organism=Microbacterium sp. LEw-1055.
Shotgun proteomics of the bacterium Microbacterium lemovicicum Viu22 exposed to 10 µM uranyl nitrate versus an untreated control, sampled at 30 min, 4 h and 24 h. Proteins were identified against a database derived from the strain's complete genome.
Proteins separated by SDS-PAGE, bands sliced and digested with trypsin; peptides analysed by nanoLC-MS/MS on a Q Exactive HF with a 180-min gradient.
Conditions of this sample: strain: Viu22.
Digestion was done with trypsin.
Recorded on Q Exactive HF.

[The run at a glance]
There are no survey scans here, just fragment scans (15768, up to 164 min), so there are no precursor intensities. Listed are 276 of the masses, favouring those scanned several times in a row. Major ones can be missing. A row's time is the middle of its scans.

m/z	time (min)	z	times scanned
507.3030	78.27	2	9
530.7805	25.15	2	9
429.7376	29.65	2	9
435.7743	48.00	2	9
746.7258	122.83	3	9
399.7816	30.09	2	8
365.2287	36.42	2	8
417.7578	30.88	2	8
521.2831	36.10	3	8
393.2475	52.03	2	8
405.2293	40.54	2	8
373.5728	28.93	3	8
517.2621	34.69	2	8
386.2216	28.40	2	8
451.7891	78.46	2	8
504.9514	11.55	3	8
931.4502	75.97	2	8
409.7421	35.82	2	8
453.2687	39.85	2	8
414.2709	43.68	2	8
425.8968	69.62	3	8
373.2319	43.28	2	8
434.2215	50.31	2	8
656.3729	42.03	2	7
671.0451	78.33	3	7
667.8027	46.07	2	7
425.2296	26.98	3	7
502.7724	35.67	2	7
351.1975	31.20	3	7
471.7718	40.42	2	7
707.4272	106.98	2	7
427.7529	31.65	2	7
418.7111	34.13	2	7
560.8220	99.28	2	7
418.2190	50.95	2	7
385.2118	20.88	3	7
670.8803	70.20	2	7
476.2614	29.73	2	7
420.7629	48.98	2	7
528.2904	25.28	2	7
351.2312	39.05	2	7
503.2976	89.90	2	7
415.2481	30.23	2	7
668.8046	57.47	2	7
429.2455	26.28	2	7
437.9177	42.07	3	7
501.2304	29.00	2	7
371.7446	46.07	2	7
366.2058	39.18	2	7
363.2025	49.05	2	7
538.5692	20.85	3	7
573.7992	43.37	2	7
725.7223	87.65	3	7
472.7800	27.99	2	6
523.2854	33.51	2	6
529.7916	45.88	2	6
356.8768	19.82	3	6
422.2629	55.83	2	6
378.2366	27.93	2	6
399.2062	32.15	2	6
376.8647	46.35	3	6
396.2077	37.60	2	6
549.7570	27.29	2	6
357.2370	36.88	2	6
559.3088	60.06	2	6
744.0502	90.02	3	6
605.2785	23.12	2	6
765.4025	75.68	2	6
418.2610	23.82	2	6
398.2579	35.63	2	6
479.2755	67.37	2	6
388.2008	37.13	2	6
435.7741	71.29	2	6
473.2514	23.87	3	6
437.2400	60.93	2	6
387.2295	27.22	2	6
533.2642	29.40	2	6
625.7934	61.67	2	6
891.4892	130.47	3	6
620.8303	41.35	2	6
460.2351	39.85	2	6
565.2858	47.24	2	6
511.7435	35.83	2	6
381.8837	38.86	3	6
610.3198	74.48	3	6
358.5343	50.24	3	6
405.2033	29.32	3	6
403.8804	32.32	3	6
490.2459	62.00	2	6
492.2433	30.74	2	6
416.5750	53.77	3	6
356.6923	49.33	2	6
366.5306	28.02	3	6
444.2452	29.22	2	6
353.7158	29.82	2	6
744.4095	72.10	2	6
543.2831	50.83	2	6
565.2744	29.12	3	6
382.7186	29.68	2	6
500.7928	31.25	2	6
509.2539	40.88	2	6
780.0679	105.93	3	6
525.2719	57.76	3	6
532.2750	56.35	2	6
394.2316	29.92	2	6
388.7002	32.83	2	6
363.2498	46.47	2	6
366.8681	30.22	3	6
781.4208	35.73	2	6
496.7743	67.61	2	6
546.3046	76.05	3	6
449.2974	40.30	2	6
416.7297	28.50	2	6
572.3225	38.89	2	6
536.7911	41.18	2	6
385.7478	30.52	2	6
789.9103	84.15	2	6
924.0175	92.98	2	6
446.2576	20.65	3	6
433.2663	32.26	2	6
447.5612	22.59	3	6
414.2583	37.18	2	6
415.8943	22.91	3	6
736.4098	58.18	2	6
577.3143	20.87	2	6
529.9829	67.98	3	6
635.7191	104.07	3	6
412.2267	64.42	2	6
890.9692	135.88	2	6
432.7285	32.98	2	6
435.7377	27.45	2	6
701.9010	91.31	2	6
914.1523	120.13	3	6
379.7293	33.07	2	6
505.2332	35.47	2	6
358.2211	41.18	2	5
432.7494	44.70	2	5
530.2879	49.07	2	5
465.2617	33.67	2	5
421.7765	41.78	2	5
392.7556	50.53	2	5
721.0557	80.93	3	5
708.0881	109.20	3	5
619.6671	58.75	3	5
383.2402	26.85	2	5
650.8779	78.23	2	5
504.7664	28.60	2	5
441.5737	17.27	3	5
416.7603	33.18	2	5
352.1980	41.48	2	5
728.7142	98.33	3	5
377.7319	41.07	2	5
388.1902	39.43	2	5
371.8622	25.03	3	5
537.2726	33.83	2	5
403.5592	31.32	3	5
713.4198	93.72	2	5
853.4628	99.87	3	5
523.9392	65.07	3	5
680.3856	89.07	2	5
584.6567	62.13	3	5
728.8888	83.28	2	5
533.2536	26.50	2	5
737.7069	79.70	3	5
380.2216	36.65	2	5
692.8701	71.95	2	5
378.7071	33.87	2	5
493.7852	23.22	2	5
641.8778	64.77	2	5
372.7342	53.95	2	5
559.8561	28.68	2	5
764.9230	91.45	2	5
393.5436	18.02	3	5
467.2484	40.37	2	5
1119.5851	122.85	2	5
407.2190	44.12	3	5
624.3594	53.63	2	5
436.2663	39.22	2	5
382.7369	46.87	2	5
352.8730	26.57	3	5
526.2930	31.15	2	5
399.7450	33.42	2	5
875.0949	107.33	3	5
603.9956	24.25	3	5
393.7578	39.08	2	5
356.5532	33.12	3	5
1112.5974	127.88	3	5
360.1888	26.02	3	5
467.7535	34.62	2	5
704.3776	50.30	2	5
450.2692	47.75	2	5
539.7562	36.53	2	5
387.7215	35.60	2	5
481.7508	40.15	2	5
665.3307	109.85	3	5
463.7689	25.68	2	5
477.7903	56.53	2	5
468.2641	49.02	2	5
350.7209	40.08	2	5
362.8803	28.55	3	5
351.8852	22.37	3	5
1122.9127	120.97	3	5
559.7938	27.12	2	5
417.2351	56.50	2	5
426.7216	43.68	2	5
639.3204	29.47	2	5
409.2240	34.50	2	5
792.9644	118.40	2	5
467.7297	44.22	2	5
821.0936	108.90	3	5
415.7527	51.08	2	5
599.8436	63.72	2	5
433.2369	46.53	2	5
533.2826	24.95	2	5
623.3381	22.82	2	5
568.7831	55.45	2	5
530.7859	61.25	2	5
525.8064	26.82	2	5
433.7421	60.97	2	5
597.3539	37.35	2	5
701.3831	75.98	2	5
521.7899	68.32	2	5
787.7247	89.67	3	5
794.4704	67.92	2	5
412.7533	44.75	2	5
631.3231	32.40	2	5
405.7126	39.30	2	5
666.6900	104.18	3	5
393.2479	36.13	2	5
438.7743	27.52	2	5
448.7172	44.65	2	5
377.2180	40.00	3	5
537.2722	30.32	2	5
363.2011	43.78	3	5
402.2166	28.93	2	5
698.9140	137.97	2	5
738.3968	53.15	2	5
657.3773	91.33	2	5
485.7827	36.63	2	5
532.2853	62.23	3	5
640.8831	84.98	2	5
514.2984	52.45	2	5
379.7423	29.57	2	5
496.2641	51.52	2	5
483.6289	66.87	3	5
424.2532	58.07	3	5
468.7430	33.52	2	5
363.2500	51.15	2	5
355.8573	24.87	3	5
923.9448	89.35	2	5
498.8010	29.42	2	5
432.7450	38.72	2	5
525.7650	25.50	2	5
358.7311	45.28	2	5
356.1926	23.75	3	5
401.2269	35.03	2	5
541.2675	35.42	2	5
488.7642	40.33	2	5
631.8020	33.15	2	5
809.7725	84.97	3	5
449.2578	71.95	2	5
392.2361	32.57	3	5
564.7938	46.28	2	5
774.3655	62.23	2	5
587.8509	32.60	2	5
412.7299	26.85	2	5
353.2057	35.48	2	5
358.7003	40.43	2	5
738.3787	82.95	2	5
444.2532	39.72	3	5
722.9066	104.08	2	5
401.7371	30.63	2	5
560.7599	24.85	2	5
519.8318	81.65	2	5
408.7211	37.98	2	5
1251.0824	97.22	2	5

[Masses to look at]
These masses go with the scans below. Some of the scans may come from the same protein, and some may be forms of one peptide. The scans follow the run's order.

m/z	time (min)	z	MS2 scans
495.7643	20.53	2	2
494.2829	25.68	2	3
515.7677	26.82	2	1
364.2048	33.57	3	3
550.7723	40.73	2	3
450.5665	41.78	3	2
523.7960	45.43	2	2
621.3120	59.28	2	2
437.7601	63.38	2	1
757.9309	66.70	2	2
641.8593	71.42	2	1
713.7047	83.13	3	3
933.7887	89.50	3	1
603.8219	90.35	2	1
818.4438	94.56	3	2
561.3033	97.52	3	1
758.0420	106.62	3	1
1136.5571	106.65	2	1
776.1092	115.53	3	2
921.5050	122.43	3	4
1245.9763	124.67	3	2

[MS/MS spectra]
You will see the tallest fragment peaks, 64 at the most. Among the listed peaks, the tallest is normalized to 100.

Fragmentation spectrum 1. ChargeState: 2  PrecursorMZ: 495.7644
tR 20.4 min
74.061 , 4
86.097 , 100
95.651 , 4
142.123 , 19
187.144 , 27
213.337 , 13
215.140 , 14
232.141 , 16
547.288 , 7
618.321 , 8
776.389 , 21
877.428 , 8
Top hit: ITGTASVEGR, 99%
Interpreted peaks:
- 74.061: imm(T)
- 86.097: imm(L/I)
- 187.144: a2
- 215.140: b2
- 232.141: y2
- 547.288: y5
- 618.321: y6
- 776.389: y8
- 877.428: y9

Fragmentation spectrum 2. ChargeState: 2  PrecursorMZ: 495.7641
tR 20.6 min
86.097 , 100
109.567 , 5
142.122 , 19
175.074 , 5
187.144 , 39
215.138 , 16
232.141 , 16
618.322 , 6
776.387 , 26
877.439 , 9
The same precursor as scan 1 and at about the same time. Shared peaks include that scan's b2, y2, y6, y8 and y9.
Top hit: ITGTASVEGR, 90%
Interpreted peaks:
- 86.097: imm(L/I)
- 187.144: a2
- 215.138: b2
- 232.141: y2
- 618.322: y6
- 776.387: y8
- 877.439: y9

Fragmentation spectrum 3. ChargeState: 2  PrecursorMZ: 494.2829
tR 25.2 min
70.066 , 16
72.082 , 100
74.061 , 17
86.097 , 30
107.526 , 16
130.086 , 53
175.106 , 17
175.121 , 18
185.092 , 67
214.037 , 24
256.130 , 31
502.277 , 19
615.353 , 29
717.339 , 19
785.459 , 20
Top hit: TTAVLAQGAR, 90%
Interpreted peaks:
- 72.082: imm(V)
- 74.061: a1
- 86.097: imm(L/I)
- 175.106: a2
- 175.121: y1
- 185.092: b2-H2O
- 256.130: b3-H2O
- 502.277: y5
- 615.353: y6
- 785.459: y8

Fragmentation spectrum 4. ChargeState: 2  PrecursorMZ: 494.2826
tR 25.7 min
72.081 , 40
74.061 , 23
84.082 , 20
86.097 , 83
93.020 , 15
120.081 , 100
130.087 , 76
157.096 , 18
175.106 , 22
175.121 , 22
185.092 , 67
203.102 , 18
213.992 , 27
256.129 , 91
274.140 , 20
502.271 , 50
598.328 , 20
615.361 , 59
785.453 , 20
Same precursor as scan 3 and at about the same time. The peaks in common include that scan's y1, y5, y6 and y8.
Top hit: TTAVLAQGAR, 99%
Interpreted peaks:
- 72.081: imm(V)
- 74.061: a1
- 86.097: imm(L/I)
- 175.106: a2
- 175.121: y1
- 185.092: b2-H2O
- 203.102: b2
- 256.129: b3-H2O
- 274.140: b3
- 502.271: y5
- 598.328: y6-NH3
- 615.361: y6
- 785.453: y8

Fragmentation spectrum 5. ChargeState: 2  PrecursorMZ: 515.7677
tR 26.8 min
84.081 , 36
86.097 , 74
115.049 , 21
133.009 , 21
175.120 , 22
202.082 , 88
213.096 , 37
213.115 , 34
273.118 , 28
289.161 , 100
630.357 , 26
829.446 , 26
Top hit: SNAQLIDNR, 99%
Interpreted peaks:
- 86.097: imm(L/I)
- 175.120: y1
- 202.082: b2
- 273.118: b3
- 289.161: y2
- 630.357: y5
- 829.446: y7

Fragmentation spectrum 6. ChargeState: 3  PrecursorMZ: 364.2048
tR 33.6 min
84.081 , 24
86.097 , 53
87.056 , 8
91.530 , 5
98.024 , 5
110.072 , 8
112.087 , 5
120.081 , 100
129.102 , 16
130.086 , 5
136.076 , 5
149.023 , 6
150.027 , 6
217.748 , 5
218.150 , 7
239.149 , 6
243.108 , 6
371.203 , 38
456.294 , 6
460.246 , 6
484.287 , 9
Top hit: VRDLFNQAK, 99%
Interpreted peaks:
- 84.081: imm(K-NH3)
- 86.097: imm(L/I)
- 87.056: imm(N)
- 112.087: imm(R-NH3)
- 120.081: b2-NH3^2
- 129.102: y1-H2O
- 130.086: y1-NH3
- 218.150: y2
- 239.149: b2-NH3
- 243.108: internal NQ
- 371.203: b3
- 456.294: a4
- 460.246: y4
- 484.287: b4

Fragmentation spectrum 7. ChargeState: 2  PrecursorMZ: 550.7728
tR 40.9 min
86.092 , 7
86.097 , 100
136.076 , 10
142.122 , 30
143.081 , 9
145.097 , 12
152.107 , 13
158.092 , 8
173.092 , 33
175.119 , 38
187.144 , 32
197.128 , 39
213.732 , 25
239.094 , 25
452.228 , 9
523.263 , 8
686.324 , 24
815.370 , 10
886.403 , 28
Top hit: LTAEYANYR, 99%
Interpreted peaks:
- 86.097: imm(L/I)
- 136.076: imm(Y)
- 145.097: internal TA-CO
- 158.092: y1-NH3
- 173.092: internal TA
- 175.119: y1
- 187.144: a2
- 197.128: b2-H2O
- 452.228: y3
- 523.263: y4
- 686.324: y5
- 815.370: y6
- 886.403: y7

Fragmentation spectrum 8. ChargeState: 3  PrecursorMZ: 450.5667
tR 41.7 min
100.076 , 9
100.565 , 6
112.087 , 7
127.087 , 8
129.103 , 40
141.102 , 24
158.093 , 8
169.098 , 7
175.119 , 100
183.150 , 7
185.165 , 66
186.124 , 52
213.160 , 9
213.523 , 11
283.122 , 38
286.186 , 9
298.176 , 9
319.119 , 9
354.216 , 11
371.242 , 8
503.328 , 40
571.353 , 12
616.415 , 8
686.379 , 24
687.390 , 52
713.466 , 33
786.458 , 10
Top hit: no confident match

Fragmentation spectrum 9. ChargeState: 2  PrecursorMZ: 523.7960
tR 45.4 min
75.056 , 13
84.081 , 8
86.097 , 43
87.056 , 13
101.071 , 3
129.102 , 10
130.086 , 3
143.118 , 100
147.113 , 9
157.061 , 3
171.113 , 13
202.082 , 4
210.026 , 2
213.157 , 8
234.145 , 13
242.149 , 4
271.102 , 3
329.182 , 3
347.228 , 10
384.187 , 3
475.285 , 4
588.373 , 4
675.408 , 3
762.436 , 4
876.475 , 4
Top hit: GINSSLQLSK, 99%
Interpreted peaks:
- 84.081: imm(K-NH3)
- 86.097: imm(L/I)
- 87.056: imm(N)
- 101.071: imm(Q)
- 129.102: y1-H2O
- 130.086: y1-NH3
- 143.118: a2
- 147.113: y1
- 171.113: b2
- 202.082: internal NS
- 234.145: y2
- 242.149: internal LQ
- 329.182: internal SLQ
- 347.228: y3
- 475.285: y4
- 588.373: y5
- 675.408: y6
- 762.436: y7
- 876.475: y8

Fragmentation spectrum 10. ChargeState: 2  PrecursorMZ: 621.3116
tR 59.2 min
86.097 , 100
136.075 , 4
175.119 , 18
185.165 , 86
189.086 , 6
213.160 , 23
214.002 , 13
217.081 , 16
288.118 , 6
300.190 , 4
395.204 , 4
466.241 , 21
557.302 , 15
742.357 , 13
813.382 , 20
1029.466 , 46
Top hit: LVSEAFEAGYR, 99%
Interpreted peaks:
- 86.097: imm(L/I)
- 136.075: imm(Y)
- 175.119: y1
- 185.165: a2
- 189.086: internal SE-CO
- 213.160: b2
- 217.081: internal SE
- 288.118: internal SEA
- 300.190: b3
- 395.204: y3
- 466.241: y4
- 742.357: y6
- 813.382: y7
- 1029.466: y9

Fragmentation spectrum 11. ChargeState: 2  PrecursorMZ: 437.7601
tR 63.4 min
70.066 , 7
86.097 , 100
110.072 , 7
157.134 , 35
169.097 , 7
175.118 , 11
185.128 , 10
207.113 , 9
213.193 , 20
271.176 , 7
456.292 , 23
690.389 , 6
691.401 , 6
Top hit: LASFPAIR, 90%
Interpreted peaks:
- 70.066: imm(P)
- 86.097: imm(L/I)
- 157.134: a2
- 169.097: internal PA
- 175.118: y1
- 185.128: b2
- 271.176: y2-NH3
- 456.292: y4
- 690.389: y6

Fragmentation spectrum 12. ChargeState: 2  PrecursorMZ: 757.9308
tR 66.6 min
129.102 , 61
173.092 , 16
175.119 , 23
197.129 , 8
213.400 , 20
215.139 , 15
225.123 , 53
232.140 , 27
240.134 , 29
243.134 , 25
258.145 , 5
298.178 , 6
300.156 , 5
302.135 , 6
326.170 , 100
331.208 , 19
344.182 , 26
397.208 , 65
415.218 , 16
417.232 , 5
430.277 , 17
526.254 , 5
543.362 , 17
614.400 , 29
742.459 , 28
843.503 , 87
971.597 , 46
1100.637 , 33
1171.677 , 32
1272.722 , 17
Top hit: [Acetyl]-SLTAEKTQALVVGR, 99%
Interpreted peaks:
- 173.092: internal TA
- 175.119: y1
- 215.139: a2
- 225.123: b2-H2O
- 232.140: y2
- 240.134: internal EK-H2O
- 243.134: b2
- 258.145: internal EK
- 302.135: internal TAE
- 326.170: b3-H2O
- 331.208: y3
- 344.182: b3
- 397.208: b4-H2O
- 415.218: b4
- 430.277: y4
- 526.254: b5-H2O
- 543.362: y5
- 614.400: y6
- 742.459: y7
- 843.503: y8
- 971.597: y9
- 1100.637: y10
- 1171.677: y11
- 1272.722: y12

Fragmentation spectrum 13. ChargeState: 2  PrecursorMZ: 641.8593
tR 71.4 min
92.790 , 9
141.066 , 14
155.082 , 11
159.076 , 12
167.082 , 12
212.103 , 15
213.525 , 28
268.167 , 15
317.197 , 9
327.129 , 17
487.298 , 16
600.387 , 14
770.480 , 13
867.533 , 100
Top hit: GTADAPGLLAVAAR, 90%
Interpreted peaks:
- 141.066: b2-H2O
- 155.082: internal PG
- 159.076: b2
- 212.103: b3-H2O
- 268.167: internal PGL
- 317.197: y3
- 327.129: b4-H2O
- 487.298: y5
- 600.387: y6
- 770.480: y8
- 867.533: y9

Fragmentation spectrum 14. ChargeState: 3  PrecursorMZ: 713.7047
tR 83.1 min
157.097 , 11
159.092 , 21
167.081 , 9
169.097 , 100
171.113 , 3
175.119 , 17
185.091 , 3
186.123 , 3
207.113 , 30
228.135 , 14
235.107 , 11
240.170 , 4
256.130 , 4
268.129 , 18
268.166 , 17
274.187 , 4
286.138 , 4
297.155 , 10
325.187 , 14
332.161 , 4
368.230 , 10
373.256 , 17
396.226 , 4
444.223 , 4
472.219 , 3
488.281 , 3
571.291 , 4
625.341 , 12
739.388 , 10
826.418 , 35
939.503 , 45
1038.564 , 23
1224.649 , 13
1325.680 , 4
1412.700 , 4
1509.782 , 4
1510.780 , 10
Top hit: AYPAVGAPSTWVLSNHDVVR, 99%
Interpreted peaks:
- 157.097: internal VG
- 159.092: imm(W)
- 167.081: internal PS-H2O
- 169.097: internal PA
- 171.113: internal AV
- 175.119: y1
- 185.091: internal PS
- 207.113: a2
- 228.135: internal AVG
- 235.107: b2
- 256.130: internal APS
- 268.129: internal PST-H2O
- 268.166: internal PAV
- 274.187: y2
- 286.138: internal PST
- 325.187: internal PAVG
- 332.161: b3
- 373.256: y3
- 396.226: internal PAVGA
- 472.219: internal PSTW
- 488.281: y4
- 571.291: internal PSTWV
- 625.341: y5
- 739.388: y6
- 826.418: y7
- 939.503: y8
- 1038.564: y9
- 1224.649: y10
- 1509.782: y13

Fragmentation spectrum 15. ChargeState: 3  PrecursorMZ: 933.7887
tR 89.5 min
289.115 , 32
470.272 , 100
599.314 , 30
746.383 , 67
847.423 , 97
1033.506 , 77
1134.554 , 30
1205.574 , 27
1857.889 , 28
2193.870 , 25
Top hit: VISNSPTPEPAVDGETATWTFEPTPR, 90%
Interpreted peaks:
- 289.115: internal SNS
- 470.272: y4
- 599.314: y5
- 746.383: y6
- 847.423: y7
- 1033.506: y8
- 1134.554: y9
- 1205.574: y10
- 1857.889: y17-NH3

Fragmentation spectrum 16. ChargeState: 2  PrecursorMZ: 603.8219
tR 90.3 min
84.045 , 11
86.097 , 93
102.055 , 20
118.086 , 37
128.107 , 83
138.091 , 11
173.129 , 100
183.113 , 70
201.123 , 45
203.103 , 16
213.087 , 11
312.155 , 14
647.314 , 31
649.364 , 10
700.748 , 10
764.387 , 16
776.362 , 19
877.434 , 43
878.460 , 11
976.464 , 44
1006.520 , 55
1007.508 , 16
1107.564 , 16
Top hit: VTELDRFDLV, 99%
Interpreted peaks:
- 84.045: imm(E-H2O)
- 86.097: imm(L/I)
- 102.055: imm(E)
- 118.086: y1
- 173.129: a2
- 183.113: b2-H2O
- 201.123: b2
- 312.155: b3-H2O
- 649.364: y5
- 764.387: y6
- 976.464: b8
- 1006.520: y8
- 1107.564: y9

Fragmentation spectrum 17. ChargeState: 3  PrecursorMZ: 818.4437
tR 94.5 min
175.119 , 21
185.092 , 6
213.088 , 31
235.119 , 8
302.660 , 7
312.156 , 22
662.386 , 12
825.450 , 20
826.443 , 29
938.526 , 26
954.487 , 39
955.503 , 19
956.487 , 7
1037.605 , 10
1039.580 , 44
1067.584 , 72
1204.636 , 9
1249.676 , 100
Top hit: RGGELLAEAGLHPDVLYTSVLSR, 90%
Interpreted peaks:
- 175.119: y1
- 185.092: internal PD-CO
- 213.088: internal PD
- 235.119: internal HP
- 312.156: internal PDV
- 662.386: y6
- 825.450: y7
- 826.443: b8
- 938.526: y8
- 954.487: b10
- 1037.605: y9
- 1067.584: b11
- 1204.636: b12
- 1249.676: y11

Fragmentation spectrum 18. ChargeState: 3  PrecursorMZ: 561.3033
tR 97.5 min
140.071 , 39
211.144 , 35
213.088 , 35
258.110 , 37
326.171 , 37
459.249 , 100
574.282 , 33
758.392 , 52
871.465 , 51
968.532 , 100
Top hit: ETLAADIPLAIDHFR, 90%
Interpreted peaks:
- 211.144: internal IP
- 213.088: b2-H2O
- 258.110: internal AAD
- 326.171: b3-H2O
- 459.249: y3
- 574.282: y4
- 758.392: y6
- 871.465: y7
- 968.532: y8

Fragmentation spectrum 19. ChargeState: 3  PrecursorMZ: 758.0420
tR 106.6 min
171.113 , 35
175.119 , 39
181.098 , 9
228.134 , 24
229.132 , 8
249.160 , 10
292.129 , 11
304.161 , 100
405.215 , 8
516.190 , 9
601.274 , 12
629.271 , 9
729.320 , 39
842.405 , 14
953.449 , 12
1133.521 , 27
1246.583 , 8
Top hit: VAVQPGGC[Carbamidomethyl]SGLIYQLYFDER, 90%
Interpreted peaks:
- 171.113: b2
- 175.119: y1
- 228.134: internal VQ
- 292.129: internal YQ
- 304.161: y2
- 405.215: internal IYQ
- 516.190: internal PGGC[Carbamidomethyl]SG
- 729.320: y5
- 842.405: y6
- 1133.521: y8

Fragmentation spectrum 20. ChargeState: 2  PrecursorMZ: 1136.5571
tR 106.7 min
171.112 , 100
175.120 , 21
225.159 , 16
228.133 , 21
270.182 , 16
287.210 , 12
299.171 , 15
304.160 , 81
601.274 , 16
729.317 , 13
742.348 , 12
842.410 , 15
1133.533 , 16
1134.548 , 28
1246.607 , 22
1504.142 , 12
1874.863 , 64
Same neutral mass as scan 19, at another charge and at about the same time. Shared peaks include that scan's b2, y1, y2, y5, y6 and y8.
Top hit: VAVQPGGC[Carbamidomethyl]SGLIYQLYFDER, 90%
Interpreted peaks:
- 171.112: b2
- 175.120: y1
- 228.133: internal VQ
- 270.182: b3
- 299.171: internal AVQ
- 304.160: y2
- 729.317: y5
- 842.410: y6
- 1133.533: y8
- 1246.607: y9
- 1874.863: y16

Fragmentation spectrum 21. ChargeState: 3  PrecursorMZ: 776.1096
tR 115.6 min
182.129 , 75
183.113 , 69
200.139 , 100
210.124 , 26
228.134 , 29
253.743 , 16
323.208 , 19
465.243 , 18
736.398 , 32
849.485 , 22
Top hit: QVILDEVRVPASAVLGTLGGGFK, 60%; else anything else, 40%
Interpreted peaks:
- 200.139: a2
- 210.124: b2-H2O
- 228.134: b2
- 323.208: b3-H2O
- 465.243: y5
- 736.398: y8
- 849.485: y9

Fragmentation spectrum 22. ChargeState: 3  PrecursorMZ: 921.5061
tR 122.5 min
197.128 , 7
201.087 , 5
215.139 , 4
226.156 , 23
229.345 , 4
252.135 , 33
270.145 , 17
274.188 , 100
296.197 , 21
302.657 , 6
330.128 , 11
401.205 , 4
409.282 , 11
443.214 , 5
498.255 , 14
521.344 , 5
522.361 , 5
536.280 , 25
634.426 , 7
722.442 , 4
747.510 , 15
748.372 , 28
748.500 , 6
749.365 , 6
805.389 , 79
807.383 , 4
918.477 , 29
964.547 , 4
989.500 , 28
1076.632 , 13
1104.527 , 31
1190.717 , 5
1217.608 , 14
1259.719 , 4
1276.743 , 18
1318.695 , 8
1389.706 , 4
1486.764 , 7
Top hit: PKPVVLIAEELSPATIDALGPDFDVR, 99%
Interpreted peaks:
- 197.128: internal PV
- 201.087: internal AE
- 215.139: internal TI
- 226.156: b2
- 252.135: internal PAT-H2O
- 270.145: internal PAT
- 274.188: y2
- 296.197: internal PVV
- 330.128: internal AEE
- 401.205: internal ATID
- 409.282: internal PVVL
- 443.214: internal IAEE
- 498.255: internal PATID
- 521.344: b5
- 522.361: internal PVVLI
- 536.280: y4
- 634.426: b6
- 747.510: b7
- 748.372: y6
- 805.389: y7
- 918.477: y8
- 989.500: y9
- 1076.632: b10
- 1104.527: y10
- 1217.608: y11
- 1259.719: b12-NH3
- 1276.743: b12
- 1389.706: y13
- 1486.764: y14

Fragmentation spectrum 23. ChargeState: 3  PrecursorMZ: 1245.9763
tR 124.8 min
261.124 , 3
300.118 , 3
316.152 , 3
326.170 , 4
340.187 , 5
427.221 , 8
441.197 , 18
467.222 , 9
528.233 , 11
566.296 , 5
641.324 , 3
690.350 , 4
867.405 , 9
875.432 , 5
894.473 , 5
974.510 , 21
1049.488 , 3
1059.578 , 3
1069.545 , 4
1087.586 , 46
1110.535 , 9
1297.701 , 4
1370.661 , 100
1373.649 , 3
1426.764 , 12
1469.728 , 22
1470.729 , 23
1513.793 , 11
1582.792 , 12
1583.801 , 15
Top hit: LHGGPLDGQVLPLESPDLDSLIVPYSETQVVYER, 90%
Interpreted peaks:
- 261.124: internal PY
- 300.118: internal SPD
- 326.170: internal PLD
- 340.187: internal PLE
- 441.197: internal PDLD
- 467.222: y3
- 566.296: y4
- 690.350: b7
- 875.432: b9
- 894.473: y7
- 974.510: b10
- 1087.586: b11
- 1110.535: y9
- 1297.701: b13
- 1370.661: y11
- 1426.764: b14
- 1469.728: y12
- 1470.729: y12 iso1
- 1513.793: b15
- 1582.792: y13
- 1583.801: y13 iso1

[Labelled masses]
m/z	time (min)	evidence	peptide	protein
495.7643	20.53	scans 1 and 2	ITGTASVEGR	-
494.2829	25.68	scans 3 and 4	TTAVLAQGAR	-
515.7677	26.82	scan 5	SNAQLIDNR	ftsH
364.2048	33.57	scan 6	VRDLFNQAK	ftsH
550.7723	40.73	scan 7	LTAEYANYR	-
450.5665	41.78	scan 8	unknown	-
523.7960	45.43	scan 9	GINSSLQLSK	-
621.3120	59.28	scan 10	LVSEAFEAGYR	-
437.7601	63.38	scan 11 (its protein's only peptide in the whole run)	LASFPAIR	DUF3817 domain-containing protein (A0A2T7WF14) (rests on one peptide)
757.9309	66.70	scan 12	[Acetyl]-SLTAEKTQALVVGR	-
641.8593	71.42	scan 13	GTADAPGLLAVAAR	-
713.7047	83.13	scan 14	AYPAVGAPSTWVLSNHDVVR	-
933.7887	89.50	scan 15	VISNSPTPEPAVDGETATWTFEPTPR	-
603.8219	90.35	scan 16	VTELDRFDLV	katG
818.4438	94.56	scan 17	RGGELLAEAGLHPDVLYTSVLSR	-
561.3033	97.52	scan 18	ETLAADIPLAIDHFR	-
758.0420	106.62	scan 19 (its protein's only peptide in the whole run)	VAVQPGGC[Carbamidomethyl]SGLIYQLYFDER	Core domain-containing protein (A0A4Y3QJJ0) (rests on one peptide)
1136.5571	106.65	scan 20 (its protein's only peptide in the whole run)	VAVQPGGC[Carbamidomethyl]SGLIYQLYFDER	Core domain-containing protein (A0A4Y3QJJ0) (rests on one peptide)
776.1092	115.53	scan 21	QVILDEVRVPASAVLGTLGGGFK (uncertain)	-
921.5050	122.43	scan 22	PKPVVLIAEELSPATIDALGPDFDVR	-
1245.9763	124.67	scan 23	LHGGPLDGQVLPLESPDLDSLIVPYSETQVVYER	-

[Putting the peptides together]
- Scans 5 and 6: 2 peptides of ATP-dependent zinc metalloprotease FtsH (ftsH, A0A147EZ63, Microbacterium testaceum). These scans cover residues 245-253 and 387-395 of its 667 residues.